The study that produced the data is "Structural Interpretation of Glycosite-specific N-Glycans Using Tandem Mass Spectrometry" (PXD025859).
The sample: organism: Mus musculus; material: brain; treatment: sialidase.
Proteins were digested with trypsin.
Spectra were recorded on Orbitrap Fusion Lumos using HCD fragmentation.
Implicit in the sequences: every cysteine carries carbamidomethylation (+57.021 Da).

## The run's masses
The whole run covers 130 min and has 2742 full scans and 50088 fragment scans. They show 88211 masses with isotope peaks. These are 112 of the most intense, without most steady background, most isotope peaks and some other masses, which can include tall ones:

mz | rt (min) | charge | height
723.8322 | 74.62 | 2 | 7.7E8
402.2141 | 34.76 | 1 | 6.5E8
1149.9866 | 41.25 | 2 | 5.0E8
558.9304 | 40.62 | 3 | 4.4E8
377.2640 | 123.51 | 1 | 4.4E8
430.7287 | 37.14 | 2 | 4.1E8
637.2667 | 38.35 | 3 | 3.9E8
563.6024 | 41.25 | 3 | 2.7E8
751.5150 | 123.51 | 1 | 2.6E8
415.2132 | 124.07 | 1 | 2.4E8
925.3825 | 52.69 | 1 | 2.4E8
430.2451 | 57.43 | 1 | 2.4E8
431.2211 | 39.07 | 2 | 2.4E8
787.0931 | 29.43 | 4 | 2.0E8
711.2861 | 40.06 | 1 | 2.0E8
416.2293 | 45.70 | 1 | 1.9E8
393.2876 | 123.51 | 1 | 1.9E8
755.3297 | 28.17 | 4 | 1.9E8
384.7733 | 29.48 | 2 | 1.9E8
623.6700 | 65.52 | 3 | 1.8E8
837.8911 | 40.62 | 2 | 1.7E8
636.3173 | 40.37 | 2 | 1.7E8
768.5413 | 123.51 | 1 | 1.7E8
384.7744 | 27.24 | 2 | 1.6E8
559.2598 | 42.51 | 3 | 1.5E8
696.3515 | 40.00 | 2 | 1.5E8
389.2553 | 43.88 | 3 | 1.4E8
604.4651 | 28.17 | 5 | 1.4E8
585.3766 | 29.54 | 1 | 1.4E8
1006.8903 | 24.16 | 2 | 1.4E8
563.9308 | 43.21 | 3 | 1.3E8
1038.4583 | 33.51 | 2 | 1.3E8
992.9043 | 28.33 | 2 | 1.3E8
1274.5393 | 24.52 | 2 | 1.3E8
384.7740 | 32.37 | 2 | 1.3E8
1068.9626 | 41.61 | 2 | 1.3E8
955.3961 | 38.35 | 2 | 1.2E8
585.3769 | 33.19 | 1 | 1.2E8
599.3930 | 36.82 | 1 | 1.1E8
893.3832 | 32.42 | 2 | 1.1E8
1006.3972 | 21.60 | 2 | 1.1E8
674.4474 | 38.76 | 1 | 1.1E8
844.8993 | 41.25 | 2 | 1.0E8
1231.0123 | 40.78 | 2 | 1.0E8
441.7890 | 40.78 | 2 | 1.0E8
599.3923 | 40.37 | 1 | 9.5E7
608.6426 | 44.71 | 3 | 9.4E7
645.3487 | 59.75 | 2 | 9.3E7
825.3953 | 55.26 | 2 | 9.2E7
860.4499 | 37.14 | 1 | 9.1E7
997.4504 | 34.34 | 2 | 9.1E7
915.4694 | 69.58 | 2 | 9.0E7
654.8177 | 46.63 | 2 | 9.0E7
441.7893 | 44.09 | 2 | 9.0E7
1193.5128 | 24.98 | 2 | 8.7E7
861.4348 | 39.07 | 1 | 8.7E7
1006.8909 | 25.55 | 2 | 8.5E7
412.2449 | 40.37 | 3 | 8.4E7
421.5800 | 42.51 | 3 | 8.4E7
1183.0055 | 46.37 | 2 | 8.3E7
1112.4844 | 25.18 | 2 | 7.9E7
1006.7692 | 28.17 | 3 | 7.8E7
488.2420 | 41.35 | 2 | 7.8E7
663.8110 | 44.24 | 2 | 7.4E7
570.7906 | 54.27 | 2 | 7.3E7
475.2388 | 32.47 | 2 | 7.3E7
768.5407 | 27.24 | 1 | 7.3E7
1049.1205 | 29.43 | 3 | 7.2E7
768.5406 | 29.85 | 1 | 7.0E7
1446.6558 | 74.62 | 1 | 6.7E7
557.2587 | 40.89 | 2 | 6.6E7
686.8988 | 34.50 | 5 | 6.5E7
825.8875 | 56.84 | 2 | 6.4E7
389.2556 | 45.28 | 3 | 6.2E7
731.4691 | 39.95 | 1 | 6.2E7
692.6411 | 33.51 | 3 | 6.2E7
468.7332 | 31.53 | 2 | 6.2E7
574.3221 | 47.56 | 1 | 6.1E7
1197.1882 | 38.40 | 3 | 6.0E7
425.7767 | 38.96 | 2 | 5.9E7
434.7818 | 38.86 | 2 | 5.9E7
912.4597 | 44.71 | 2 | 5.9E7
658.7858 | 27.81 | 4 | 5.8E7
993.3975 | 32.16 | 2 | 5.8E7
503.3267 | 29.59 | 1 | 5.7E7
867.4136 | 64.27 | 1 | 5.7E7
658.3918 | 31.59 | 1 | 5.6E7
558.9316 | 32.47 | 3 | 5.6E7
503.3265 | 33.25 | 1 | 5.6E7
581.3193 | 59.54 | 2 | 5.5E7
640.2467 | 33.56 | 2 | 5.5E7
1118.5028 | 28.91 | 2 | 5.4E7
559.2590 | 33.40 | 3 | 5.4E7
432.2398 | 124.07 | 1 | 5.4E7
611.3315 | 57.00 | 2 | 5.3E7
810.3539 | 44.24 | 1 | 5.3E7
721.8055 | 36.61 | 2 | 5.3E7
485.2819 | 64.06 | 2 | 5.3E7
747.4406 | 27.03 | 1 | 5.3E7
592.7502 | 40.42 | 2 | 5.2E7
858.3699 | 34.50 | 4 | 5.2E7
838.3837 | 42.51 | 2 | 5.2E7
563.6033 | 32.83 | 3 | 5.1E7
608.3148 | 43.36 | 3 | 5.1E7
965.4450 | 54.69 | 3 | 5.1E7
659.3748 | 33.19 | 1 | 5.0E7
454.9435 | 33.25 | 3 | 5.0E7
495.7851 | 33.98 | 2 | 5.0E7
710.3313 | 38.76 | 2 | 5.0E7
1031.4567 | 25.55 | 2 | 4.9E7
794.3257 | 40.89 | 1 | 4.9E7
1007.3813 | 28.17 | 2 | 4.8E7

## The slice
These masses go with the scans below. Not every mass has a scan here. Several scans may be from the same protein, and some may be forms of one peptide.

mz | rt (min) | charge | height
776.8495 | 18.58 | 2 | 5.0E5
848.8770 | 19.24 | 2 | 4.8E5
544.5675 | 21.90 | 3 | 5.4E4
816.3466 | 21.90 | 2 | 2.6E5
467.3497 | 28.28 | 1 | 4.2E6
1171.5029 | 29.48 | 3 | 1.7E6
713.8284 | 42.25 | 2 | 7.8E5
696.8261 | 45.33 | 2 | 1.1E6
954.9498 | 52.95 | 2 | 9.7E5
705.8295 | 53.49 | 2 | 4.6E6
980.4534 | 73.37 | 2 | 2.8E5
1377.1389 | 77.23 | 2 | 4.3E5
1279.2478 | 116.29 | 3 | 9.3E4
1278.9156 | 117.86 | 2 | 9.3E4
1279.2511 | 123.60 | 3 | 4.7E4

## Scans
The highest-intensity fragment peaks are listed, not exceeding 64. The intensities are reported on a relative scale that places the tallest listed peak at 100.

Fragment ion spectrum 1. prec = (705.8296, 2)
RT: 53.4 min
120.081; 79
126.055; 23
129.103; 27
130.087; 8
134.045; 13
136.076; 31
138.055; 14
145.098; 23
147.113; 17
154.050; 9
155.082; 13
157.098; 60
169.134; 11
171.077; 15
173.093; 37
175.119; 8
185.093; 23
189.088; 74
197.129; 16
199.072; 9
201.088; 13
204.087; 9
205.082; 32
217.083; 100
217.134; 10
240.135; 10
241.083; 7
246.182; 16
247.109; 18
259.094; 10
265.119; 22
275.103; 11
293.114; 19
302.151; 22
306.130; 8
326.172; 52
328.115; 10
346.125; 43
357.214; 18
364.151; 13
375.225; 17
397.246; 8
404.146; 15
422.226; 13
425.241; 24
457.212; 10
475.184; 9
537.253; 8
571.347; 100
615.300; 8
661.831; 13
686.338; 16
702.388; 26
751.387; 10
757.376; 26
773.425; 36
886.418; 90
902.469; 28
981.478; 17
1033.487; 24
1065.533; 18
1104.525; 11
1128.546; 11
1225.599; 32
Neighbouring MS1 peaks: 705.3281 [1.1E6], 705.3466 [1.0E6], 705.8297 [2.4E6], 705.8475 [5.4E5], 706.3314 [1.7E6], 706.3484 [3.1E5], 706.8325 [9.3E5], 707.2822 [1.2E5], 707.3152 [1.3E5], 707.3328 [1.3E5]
Possible identities:
* SEEYEAMPVEVK: confident
Source protein: Acylglycerol kinase, mitochondrial (Agk, Q9ESW4)
Peak assignments:
| m/z | ion |
|---|---|
| 217.08 | b(2) |
| 571.35 | y(5) |
| 189.09 | a(2) |
| 326.17 | int(PVE) |
| 346.13 | b(3) |
| 773.43 | y(7) |
| 136.08 | Imm-Y |
| 902.47 | y(8) |
| 129.10 | y(1)-H2O |
| 702.39 | y(6) |
| 425.24 | int(PVEV) |
| 357.21 | y(3)-H2O |
| 1065.53 | y(9) |
| 147.11 | y(1) |
| 375.23 | y(3) |
| 246.18 | y(2) |
| 364.15 | int(YEA) |
| 457.21 | int(MPVE) |
| 328.12 | b(3)-H2O |
| 199.07 | b(2)-H2O |
| 130.09 | y(1)-NH3 |

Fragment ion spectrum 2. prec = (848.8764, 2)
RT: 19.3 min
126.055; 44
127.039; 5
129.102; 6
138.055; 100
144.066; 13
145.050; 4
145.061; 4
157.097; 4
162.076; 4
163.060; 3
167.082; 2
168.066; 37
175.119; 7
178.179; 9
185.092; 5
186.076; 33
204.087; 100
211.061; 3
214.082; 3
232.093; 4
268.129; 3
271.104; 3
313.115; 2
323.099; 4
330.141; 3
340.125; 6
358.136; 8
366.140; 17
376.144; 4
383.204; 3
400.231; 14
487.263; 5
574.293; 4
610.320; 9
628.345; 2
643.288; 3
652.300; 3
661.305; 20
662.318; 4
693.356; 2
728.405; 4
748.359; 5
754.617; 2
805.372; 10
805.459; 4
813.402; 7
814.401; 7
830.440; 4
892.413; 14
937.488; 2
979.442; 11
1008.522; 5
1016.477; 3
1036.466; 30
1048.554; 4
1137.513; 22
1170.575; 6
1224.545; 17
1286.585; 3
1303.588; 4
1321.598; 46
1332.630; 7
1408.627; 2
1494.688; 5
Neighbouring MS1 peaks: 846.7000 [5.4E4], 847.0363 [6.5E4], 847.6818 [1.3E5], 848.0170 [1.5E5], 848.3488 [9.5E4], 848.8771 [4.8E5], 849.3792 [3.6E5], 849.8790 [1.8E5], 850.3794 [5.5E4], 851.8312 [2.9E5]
Possible identities:
* SGSGSPSTGSSGSSSSPGAR: confident
Source protein: Aspartyl/asparaginyl beta-hydroxylase (Asph, Q8BSY0)
Peak assignments:
| m/z | ion |
|---|---|
| 1321.60 | y(15) |
| 1036.47 | y(12) |
| 1137.51 | y(13) |
| 661.31 | y(15)++ |
| 1224.55 | y(14) |
| 892.41 | y(10) |
| 400.23 | y(4) |
| 979.44 | y(11) |
| 805.37 | y(9) |
| 358.14 | b(5)-H2O |
| 175.12 | y(1) |
| 487.26 | y(5) |
| 748.36 | y(8) |
| 1303.59 | y(15)-H2O |
| 232.09 | b(3) |
| 145.06 | b(2) |
| 376.14 | b(5) |
| 574.29 | y(6) |
| 652.30 | y(15)-H2O++ |
| 214.08 | b(3)-H2O |
| 271.10 | b(4)-H2O |
| 383.20 | y(4)-NH3 |
| 1408.63 | y(16) |

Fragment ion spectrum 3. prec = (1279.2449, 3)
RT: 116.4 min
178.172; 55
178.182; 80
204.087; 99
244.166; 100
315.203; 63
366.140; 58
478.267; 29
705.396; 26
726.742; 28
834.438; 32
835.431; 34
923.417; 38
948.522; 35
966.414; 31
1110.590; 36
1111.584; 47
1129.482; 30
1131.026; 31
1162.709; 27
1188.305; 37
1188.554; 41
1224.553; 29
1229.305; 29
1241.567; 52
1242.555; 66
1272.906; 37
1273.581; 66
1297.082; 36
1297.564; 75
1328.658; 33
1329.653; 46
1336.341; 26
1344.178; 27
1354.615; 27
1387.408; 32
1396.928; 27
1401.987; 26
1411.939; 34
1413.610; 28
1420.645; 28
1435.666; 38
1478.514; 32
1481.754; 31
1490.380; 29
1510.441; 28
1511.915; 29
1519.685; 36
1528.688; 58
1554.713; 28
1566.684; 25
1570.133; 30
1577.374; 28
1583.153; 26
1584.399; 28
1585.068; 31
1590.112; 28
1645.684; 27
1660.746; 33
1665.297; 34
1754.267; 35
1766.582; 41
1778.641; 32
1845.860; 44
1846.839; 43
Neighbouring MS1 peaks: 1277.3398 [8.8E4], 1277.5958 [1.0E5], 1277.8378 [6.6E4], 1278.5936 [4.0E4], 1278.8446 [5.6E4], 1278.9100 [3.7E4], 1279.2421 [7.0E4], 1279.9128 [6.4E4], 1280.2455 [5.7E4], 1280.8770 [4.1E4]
Possible identities:
* SIQ(+0.98)YTDAGEYVCTASNTIGQDSQSM(+15.99)YLEVQYAPK via the M+1 peak: doubtful
* SIQ(+0.98)YTDAGEYVCTASNTIGQDSQ(+0.98)SM(+15.99)YLEVQYAPK: doubtful
* SIQ(+0.98)YTDAGEYVCTASNTIGQ(+0.98)DSQSM(+15.99)YLEVQYAPK: doubtful
* SIQ(+0.98)YTDAGEYVCTASN(+0.98)TIGQDSQSM(+15.99)YLEVQYAPK: doubtful
Source protein: Neural cell adhesion molecule 1 (NCAM1, P31836, Bos taurus), if the peptide is right
Peak assignments, assuming the first:
| m/z | ion |
|---|---|
| 244.17 | y(2) |
| 315.20 | y(3) |
| 1111.58 | y(9) isotope |
| 1272.91 | precursor-H2O+++ |
| 1519.69 | y(27)-NH3++ |
| 1110.59 | y(9) |
| 834.44 | y(7) |
| 966.41 | b(9) |
| 1129.48 | b(10) |
| 478.27 | y(4) |
| 1554.71 | y(28)-H2O++ |
| 705.40 | y(6) |

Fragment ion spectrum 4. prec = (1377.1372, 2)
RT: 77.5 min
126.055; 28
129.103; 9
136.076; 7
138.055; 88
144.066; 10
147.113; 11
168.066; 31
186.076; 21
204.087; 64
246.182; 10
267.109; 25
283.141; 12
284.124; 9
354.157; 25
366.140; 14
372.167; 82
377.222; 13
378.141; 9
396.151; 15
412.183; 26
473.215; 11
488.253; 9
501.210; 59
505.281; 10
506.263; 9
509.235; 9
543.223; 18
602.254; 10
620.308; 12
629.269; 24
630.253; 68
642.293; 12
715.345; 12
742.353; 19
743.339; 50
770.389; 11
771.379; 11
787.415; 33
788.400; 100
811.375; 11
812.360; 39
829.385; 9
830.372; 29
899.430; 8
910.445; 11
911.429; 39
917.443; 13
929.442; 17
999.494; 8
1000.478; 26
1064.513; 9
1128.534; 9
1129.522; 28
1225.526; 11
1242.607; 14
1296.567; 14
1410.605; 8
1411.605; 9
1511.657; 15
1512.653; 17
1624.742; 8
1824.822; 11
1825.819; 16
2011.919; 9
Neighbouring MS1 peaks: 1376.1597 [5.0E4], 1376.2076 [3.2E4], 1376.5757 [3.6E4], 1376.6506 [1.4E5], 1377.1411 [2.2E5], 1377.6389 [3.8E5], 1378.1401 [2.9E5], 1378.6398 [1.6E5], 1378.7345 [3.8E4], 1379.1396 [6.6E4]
Possible identities:
* LLDDRHDSGLDSMKDEEYEQMVK: doubtful
Peak assignments:
| m/z | ion |
|---|---|
| 377.22 | y(3) |
| 147.11 | y(1) |
| 505.28 | y(4) |
| 246.18 | y(2) |
| 129.10 | y(1)-H2O |
| 1411.61 | y(11)-H2O |
| 488.25 | y(4)-NH3 |
| 136.08 | Imm-Y |

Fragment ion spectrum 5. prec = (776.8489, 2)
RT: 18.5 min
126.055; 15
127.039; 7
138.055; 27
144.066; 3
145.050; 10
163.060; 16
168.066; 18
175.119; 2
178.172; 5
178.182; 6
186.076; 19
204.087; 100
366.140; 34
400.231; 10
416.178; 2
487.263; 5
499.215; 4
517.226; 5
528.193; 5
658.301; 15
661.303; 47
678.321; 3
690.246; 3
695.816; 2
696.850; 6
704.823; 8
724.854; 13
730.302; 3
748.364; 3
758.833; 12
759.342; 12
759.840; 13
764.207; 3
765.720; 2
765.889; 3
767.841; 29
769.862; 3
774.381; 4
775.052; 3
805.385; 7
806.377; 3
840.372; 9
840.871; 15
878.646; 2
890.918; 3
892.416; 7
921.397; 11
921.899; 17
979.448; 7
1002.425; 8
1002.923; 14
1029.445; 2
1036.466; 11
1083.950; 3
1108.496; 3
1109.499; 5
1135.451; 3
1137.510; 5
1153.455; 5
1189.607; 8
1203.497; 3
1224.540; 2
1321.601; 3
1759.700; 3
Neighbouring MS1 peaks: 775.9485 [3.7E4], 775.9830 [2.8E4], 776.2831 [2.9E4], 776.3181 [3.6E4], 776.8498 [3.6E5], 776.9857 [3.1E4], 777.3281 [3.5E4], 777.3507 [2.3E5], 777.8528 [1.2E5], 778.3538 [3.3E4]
Relative to scan 2, the neutral mass is about 144.06 Da lighter. Recurring here: scan 2's y(9), y(10), y(11), y(12), y(13), y(14), y(15) and y(15)++.
Possible identities:
* SGSPSTGSSGSSSSPGAR: confident
Source protein: Aspartyl/asparaginyl beta-hydroxylase (Asph, Q8BSY0)
Peak assignments:
| m/z | ion |
|---|---|
| 661.30 | y(15)++ |
| 767.84 | precursor-H2O++ |
| 1036.47 | y(12) |
| 400.23 | y(4) |
| 704.82 | y(16)++ |
| 892.42 | y(10) |
| 805.39 | y(9) |
| 979.45 | y(11) |
| 1153.46 | b(14) |
| 1137.51 | y(13) |
| 517.23 | b(6) |
| 487.26 | y(5) |
| 499.22 | b(6)-H2O |
| 748.36 | y(8) |
| 1321.60 | y(15) |
| 1135.45 | b(14)-H2O |
| 730.30 | b(9)-H2O |
| 416.18 | b(5) |
| 175.12 | y(1) |
| 695.82 | y(16)-H2O++ |
| 1224.54 | y(14) |

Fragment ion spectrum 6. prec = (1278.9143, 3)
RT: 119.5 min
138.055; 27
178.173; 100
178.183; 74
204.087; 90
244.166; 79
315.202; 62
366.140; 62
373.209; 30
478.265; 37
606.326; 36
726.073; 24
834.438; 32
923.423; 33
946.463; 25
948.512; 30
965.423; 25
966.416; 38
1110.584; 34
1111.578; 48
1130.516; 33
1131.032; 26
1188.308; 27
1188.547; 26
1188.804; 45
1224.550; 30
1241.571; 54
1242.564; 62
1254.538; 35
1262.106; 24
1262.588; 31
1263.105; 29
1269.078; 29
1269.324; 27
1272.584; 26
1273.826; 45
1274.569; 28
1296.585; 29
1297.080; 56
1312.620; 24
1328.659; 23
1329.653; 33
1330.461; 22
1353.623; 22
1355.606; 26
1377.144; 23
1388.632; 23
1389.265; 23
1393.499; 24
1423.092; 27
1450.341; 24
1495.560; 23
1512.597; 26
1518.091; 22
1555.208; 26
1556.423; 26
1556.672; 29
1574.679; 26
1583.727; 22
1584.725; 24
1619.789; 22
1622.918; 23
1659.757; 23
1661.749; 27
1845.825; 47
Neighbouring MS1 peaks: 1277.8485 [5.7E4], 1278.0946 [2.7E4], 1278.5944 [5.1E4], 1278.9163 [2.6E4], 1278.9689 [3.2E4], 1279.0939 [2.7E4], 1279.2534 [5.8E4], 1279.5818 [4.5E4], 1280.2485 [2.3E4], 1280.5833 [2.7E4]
Possible identities:
* SIQYTDAGEYVCTASNTIGQDSQSM(+15.99)YLEVQYAPK via the M+1 peak: doubtful
* SIQ(+0.98)YTDAGEYVCTASNTIGQDSQSM(+15.99)YLEVQYAPK: doubtful
Source protein: Neural cell adhesion molecule 1 (NCAM1, P31836, Bos taurus), if the peptide is right
Peak assignments, assuming the first:
| m/z | ion |
|---|---|
| 244.17 | y(2) |
| 315.20 | y(3) |
| 1111.58 | y(9) isotope |
| 478.27 | y(4) |
| 606.33 | y(5) |
| 1110.58 | y(9) |
| 834.44 | y(7) |
| 1272.58 | precursor-H2O+++ |
| 1555.21 | y(28)-NH3++ |
| 965.42 | b(9) |
| 1353.62 | y(24)++ |

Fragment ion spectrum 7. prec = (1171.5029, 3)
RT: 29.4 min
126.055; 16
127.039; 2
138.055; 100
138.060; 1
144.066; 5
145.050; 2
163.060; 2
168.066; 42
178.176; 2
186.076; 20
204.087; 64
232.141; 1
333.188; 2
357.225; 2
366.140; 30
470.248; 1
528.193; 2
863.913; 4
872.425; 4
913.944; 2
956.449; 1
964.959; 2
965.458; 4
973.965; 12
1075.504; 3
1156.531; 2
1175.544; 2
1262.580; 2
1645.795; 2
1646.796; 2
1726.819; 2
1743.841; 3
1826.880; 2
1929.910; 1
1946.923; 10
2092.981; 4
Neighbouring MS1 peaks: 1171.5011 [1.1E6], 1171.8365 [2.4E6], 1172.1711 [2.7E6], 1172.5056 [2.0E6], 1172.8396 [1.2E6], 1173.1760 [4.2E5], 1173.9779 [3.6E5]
Possible identities:
* VLTNQESPYQN(+1768.64)HTGR: fairly confident
Source protein: Complement C1q subcomponent subunit A (C1qa, P98086)
Peak assignments:
| m/z | ion |
|---|---|
| 138.06 | oxonium HexNAc fragment |
| 204.09 | oxonium HexNAc |
| 168.07 | oxonium HexNAc-2H2O |
| 366.14 | oxonium HexHexNAc |
| 186.08 | oxonium HexNAc-H2O |
| 973.97 | Y1++ |
| 1946.92 | Y1 |
| 144.07 | oxonium HexNAc fragment |
| 2092.98 | Y1+Fuc |
| 872.43 | Y0++ |
| 1075.50 | Y2++ |
| 1743.84 | Y0 |
| 528.19 | oxonium Hex2HexNAc |
| 1156.53 | Y3++ |
| 333.19 | y(3) |
| 470.25 | y(4) |
| 232.14 | y(2) |

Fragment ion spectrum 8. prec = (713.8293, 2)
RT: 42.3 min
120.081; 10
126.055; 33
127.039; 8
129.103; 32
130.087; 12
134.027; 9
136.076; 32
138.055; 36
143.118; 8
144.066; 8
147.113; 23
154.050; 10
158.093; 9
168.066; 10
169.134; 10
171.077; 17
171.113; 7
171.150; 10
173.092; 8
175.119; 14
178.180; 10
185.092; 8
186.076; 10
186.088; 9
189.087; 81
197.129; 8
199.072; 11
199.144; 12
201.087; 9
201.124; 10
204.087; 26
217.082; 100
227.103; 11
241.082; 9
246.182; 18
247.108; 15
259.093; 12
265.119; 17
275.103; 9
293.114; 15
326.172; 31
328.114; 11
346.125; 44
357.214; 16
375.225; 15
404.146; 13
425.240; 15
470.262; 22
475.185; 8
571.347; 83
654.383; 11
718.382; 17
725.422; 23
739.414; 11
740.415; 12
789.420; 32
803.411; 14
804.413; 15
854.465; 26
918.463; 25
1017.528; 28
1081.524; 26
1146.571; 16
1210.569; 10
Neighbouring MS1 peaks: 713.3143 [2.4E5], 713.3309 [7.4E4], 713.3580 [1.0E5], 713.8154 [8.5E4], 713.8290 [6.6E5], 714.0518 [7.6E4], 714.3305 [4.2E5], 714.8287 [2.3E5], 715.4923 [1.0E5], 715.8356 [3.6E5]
Relative to scan 1, this peptide measures about 16.00 Da heavier. Recurring here: that scan's b(2), b(3), y(1), y(2), y(3) and y(5). Shifted by that mass: that scan's y(6) to 718.38, y(7) to 789.42, y(8) to 918.46, y(9) to 1081.52.
Possible identities:
* SEEYEAM(+15.99)PVEVK: confident
Source protein: Acylglycerol kinase, mitochondrial (Agk, Q9ESW4)
Peak assignments:
| m/z | ion |
|---|---|
| 217.08 | b(2) |
| 571.35 | y(5) |
| 189.09 | a(2) |
| 346.13 | b(3) |
| 789.42 | y(7) |
| 129.10 | y(1)-H2O |
| 136.08 | Imm-Y |
| 326.17 | int(PVE) |
| 1017.53 | y(9)-CH4SO |
| 854.47 | y(8)-CH4SO |
| 1081.52 | y(9) |
| 918.46 | y(8) |
| 725.42 | y(7)-CH4SO |
| 147.11 | y(1) |
| 246.18 | y(2) |
| 718.38 | y(6) |
| 265.12 | int(EY-CO) |
| 1146.57 | y(10)-CH4SO |
| 357.21 | y(3)-H2O |
| 293.11 | int(EY) |
| 425.24 | int(PVEV) |
| 375.23 | y(3) |
| 130.09 | y(1)-NH3 |
| 259.09 | int(EE) |
| 654.38 | y(6)-CH4SO |
| 199.07 | b(2)-H2O |
| 328.11 | b(3)-H2O |
| 169.13 | int(PV-CO) |
| 1210.57 | y(10) |
| 241.08 | int(EE-H2O) |
| 201.09 | int(EA) |
| 275.10 | int(EY-H2O) |
| 173.09 | int(EA-CO) |
| 197.13 | int(PV) |

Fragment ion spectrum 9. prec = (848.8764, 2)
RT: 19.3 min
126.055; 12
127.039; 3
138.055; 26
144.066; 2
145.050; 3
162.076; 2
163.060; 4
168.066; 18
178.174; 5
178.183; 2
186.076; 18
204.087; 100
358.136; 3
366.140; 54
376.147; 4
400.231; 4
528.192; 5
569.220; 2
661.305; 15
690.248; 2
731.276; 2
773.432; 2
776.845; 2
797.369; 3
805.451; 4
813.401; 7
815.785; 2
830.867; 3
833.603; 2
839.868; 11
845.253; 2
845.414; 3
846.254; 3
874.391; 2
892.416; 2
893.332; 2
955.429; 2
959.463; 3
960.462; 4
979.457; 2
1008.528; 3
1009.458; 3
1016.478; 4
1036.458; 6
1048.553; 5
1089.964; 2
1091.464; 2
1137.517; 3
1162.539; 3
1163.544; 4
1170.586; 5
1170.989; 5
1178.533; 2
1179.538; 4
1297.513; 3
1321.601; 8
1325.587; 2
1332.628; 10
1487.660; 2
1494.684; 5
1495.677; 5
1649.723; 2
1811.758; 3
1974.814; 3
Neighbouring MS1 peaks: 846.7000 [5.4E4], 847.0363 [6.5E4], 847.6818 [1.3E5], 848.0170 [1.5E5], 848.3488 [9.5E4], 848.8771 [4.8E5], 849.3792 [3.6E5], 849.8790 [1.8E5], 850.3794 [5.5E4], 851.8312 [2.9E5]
Same precursor as scan 2 and at about the same time. Recurring here: scan 2's b(5), y(4), y(10), y(11), y(12), y(13), y(15) and y(15)++.
Possible identities:
* SGSGSPSTGSSGSSSSPGAR: fairly confident
Source protein: Aspartyl/asparaginyl beta-hydroxylase (Asph, Q8BSY0)
Peak assignments:
| m/z | ion |
|---|---|
| 661.31 | y(15)++ |
| 839.87 | precursor-H2O++ |
| 1321.60 | y(15) |
| 1036.46 | y(12) |
| 400.23 | y(4) |
| 376.15 | b(5) |
| 358.14 | b(5)-H2O |
| 1137.52 | y(13) |
| 1297.51 | b(16) |
| 979.46 | y(11) |
| 776.85 | y(18)++ |
| 874.39 | y(10)-H2O |
| 892.42 | y(10) |

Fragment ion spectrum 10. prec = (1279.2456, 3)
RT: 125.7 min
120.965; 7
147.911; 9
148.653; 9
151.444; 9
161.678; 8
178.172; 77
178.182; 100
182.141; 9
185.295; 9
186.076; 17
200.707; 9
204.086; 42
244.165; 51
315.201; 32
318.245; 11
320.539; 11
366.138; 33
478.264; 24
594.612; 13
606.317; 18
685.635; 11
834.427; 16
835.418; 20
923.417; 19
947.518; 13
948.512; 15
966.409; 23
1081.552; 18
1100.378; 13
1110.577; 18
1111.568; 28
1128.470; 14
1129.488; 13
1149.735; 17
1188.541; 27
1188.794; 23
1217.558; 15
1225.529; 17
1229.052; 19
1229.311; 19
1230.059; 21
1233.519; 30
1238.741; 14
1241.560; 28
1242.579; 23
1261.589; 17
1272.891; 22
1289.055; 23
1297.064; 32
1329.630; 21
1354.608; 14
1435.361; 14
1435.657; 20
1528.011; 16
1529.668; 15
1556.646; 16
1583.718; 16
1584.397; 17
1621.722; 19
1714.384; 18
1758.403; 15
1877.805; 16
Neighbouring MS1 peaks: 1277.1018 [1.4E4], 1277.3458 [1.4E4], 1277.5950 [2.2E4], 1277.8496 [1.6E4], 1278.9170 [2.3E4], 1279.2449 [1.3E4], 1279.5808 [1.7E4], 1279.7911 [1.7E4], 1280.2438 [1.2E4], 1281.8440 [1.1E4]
Possible identities:
* SIQYTDAGEYVCTASN(+0.98)TIGQDSQSM(+15.99)YLEVQYAPK via the M+1 peak: leaning
* SIQ(+0.98)YTDAGEYVCTASNTIGQDSQSM(+15.99)YLEVQYAPK via the M+1 peak: doubtful
Source protein: Neural cell adhesion molecule 1 (NCAM1, P31836, Bos taurus), if the peptide is right
Peak assignments, assuming the first:
| m/z | ion |
|---|---|
| 244.17 | y(2) |
| 315.20 | y(3) |
| 478.26 | y(4) |
| 1272.89 | precursor-H2O+++ |
| 1435.66 | y(25)++ |
| 1621.72 | y(29)++ |
| 606.32 | y(5) |
| 1110.58 | y(9) |
| 834.43 | y(7) |
| 948.51 | y(8) isotope |
| 1128.47 | b(10) |
| 947.52 | y(8) |

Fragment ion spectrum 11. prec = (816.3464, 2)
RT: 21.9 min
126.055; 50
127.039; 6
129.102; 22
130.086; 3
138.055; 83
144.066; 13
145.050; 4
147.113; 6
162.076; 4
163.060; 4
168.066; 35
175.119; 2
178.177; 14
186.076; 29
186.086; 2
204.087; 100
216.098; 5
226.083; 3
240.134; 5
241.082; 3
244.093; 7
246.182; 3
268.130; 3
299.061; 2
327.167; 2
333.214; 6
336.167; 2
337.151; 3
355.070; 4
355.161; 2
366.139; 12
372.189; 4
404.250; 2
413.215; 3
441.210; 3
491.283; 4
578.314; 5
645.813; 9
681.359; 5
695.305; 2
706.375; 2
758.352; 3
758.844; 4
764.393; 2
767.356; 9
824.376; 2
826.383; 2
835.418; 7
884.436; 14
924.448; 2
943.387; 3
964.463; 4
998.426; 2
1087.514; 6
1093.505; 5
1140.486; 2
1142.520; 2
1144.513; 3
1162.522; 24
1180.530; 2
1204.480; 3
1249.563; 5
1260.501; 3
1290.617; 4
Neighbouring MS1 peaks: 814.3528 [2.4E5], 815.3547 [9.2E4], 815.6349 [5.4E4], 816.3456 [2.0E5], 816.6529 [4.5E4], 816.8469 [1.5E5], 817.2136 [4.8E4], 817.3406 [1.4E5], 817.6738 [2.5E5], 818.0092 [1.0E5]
Possible identities:
* NEKS(+79.97)EEEQSSASVK: confident
Source protein: Heterogeneous nuclear ribonucleoproteins C1/C2 (Hnrnpc, Q9Z204)
Peak assignments:
| m/z | ion |
|---|---|
| 1162.52 | y(11)-H3PO4 |
| 129.10 | y(1)-H2O |
| 767.36 | precursor-H3PO4++ |
| 645.81 | y(12)-H3PO4++ |
| 244.09 | b(2) |
| 835.42 | y(8) |
| 147.11 | y(1) |
| 333.21 | y(3) |
| 216.10 | a(2) |
| 1093.51 | y(10) |
| 578.31 | y(6) |
| 964.46 | y(9) |
| 1290.62 | y(12)-H3PO4 |
| 372.19 | b(3) |
| 491.28 | y(5) |
| 246.18 | y(2) |
| 130.09 | y(1)-NH3 |
| 1260.50 | y(11) |
| 441.21 | b(4)-H3PO4 |
| 226.08 | b(2)-H2O |
| 706.38 | y(7) |
| 404.25 | y(4) |
| 355.16 | b(3)-NH3 |

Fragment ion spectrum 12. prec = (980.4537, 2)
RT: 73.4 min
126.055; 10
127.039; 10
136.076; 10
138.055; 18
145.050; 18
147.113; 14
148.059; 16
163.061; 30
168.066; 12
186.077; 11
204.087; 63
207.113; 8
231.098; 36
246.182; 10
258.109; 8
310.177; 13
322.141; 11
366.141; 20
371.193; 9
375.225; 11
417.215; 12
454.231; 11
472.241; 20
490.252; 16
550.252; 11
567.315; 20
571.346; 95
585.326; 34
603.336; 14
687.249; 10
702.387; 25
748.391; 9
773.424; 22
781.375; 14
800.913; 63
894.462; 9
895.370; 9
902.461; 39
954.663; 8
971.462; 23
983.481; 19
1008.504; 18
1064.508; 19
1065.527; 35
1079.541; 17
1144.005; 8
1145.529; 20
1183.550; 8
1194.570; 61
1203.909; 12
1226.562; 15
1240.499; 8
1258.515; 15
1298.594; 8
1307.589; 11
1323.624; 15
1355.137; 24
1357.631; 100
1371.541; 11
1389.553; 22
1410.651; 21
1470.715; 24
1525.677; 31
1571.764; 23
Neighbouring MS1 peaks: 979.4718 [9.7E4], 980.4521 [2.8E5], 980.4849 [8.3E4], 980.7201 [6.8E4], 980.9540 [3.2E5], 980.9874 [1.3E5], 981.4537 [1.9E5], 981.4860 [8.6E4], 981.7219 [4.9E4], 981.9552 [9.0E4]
Against scan 1, this peptide measures about 549.25 Da heavier. Recurring here: that scan's y(1), y(2), y(3), y(5), y(6), y(7), y(8) and y(9). Shifted by that mass: scan 1's b(3) to 895.37 (b(8) here).
Possible identities:
* SFSIDSEEYEAMPVEVK: confident
Source protein: Acylglycerol kinase, mitochondrial (Agk, Q9ESW4)
Peak assignments:
| m/z | ion |
|---|---|
| 571.35 | y(5) |
| 1194.57 | y(10) |
| 902.46 | y(8) |
| 1065.53 | y(9) |
| 1525.68 | y(13) |
| 702.39 | y(6) |
| 1389.55 | b(12) |
| 773.42 | y(7) |
| 1410.65 | y(12) |
| 1258.52 | b(11) |
| 1323.62 | y(11) |
| 147.11 | y(1) |
| 417.22 | b(4)-H2O |
| 1371.54 | b(12)-H2O |
| 375.23 | y(3) |
| 322.14 | b(3) |
| 550.25 | b(5) |
| 246.18 | y(2) |
| 136.08 | Imm-Y |
| 895.37 | b(8) |
| 1240.50 | b(11)-H2O |
| 207.11 | a(2) |

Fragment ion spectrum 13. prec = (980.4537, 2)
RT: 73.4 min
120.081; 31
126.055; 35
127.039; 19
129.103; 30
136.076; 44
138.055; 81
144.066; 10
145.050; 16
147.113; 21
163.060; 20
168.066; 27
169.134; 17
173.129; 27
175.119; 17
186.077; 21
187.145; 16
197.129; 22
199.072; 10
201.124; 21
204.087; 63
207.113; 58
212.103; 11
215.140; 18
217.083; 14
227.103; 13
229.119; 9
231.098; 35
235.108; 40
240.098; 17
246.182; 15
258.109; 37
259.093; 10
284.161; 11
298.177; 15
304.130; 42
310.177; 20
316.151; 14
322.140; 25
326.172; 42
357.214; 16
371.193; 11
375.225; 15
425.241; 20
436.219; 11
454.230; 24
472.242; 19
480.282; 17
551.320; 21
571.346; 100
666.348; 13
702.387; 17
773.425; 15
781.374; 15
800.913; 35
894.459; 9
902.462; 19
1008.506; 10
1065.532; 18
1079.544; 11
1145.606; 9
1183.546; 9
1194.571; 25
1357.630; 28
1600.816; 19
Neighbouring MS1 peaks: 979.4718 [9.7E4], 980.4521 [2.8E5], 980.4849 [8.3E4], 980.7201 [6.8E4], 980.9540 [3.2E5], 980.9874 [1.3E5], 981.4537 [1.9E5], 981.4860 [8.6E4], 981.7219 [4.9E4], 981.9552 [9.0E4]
The same precursor as scan 12 and at about the same time. The peaks in common include that scan's y(2), y(3), y(5), y(6), y(7), y(8), y(9) and y(10).
Possible identities:
* SFSIDSEEYEAMPVEVK: confident
Source protein: Acylglycerol kinase, mitochondrial (Agk, Q9ESW4)
Peak assignments:
| m/z | ion |
|---|---|
| 571.35 | y(5) |
| 207.11 | a(2) |
| 136.08 | Imm-Y |
| 326.17 | int(PVE) |
| 304.13 | b(3)-H2O |
| 235.11 | b(2) |
| 120.08 | Imm-F |
| 129.10 | y(1)-H2O |
| 322.14 | b(3) |
| 1194.57 | y(10) |
| 147.11 | y(1) |
| 425.24 | int(PVEV) |
| 902.46 | y(8) |
| 1065.53 | y(9) |
| 702.39 | y(6) |
| 357.21 | y(3)-H2O |
| 246.18 | y(2) |
| 375.23 | y(3) |
| 773.43 | y(7) |
| 316.15 | int(SID) |

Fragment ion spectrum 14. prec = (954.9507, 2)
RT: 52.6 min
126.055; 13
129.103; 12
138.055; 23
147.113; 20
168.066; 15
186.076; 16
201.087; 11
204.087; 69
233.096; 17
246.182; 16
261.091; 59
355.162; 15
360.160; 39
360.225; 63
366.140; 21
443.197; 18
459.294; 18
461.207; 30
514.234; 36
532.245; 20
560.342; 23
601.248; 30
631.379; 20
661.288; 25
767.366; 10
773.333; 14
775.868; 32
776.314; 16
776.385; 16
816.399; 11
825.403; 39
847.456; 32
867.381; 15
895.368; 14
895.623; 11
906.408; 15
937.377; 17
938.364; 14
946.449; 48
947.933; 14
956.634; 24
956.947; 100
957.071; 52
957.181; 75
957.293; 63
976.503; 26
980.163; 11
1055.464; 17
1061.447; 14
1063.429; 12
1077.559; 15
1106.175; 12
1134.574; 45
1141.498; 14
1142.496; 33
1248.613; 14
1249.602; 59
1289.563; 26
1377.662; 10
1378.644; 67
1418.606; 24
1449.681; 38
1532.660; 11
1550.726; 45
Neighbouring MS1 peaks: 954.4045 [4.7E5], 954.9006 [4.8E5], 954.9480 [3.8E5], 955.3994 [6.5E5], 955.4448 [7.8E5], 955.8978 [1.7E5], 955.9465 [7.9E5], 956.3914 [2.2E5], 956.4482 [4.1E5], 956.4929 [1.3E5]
Possible identities:
* CVVTAEDGTESEATVNVK: confident
Source protein: Neural cell adhesion molecule 1 (NCAM1, P31836, Bos taurus)
Peak assignments:
| m/z | ion |
|---|---|
| 1378.64 | y(13) |
| 360.23 | y(3) |
| 1249.60 | y(12) |
| 946.45 | precursor-NH3++ |
| 1134.57 | y(11) |
| 1550.73 | y(15) |
| 825.40 | y(16)++ |
| 1449.68 | y(14) |
| 847.46 | y(8) |
| 775.87 | y(15)++ |
| 976.50 | y(9) |
| 560.34 | y(5) |
| 631.38 | y(6) |
| 147.11 | y(1) |
| 459.29 | y(4) |
| 246.18 | y(2) |
| 1077.56 | y(10) |
| 129.10 | y(1)-H2O |
| 816.40 | y(16)-H2O++ |
| 767.37 | y(15)-NH3++ |

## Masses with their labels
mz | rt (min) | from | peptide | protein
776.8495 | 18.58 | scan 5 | SGSPSTGSSGSSSSPGAR | Asph
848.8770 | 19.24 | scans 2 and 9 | SGSGSPSTGSSGSSSSPGAR | Asph
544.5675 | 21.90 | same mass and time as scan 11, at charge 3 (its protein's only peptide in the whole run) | NEKS(+79.97)EEEQSSASVK | Hnrnpc (rests on one peptide)
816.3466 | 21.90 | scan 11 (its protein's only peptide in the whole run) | NEKS(+79.97)EEEQSSASVK | Hnrnpc (rests on one peptide)
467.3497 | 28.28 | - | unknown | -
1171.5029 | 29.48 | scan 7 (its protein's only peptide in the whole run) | VLTNQESPYQN(+1768.64)HTGR | C1qa (rests on one peptide)
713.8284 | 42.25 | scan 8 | SEEYEAM(+15.99)PVEVK | Agk
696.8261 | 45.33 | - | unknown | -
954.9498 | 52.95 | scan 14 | CVVTAEDGTESEATVNVK | NCAM1
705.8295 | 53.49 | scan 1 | SEEYEAMPVEVK | Agk
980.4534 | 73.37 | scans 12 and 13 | SFSIDSEEYEAMPVEVK | Agk
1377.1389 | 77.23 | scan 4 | LLDDRHDSGLDSMKDEEYEQMVK (only a guess) | -
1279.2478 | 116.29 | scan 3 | SIQ(+0.98)YTDAGEYVCTASNTIGQDSQSM(+15.99)YLEVQYAPK via the M+1 peak (only a guess) | NCAM1, if the peptide is right
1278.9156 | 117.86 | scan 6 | SIQYTDAGEYVCTASNTIGQDSQSM(+15.99)YLEVQYAPK via the M+1 peak (only a guess) | NCAM1, if the peptide is right
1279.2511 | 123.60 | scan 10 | SIQYTDAGEYVCTASN(+0.98)TIGQDSQSM(+15.99)YLEVQYAPK via the M+1 peak (uncertain) | NCAM1, if the peptide is right

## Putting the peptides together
- Scans 1, 8, 12 and 13: 2 peptides of Acylglycerol kinase, mitochondrial (Agk, Q9ESW4). These scans cover residues 381-397 of its 421 residues.
- Scans 2, 5 and 9: 2 peptides of Aspartyl/asparaginyl beta-hydroxylase (Asph, Q8BSY0). These scans cover residues 23-42 of its 741 residues.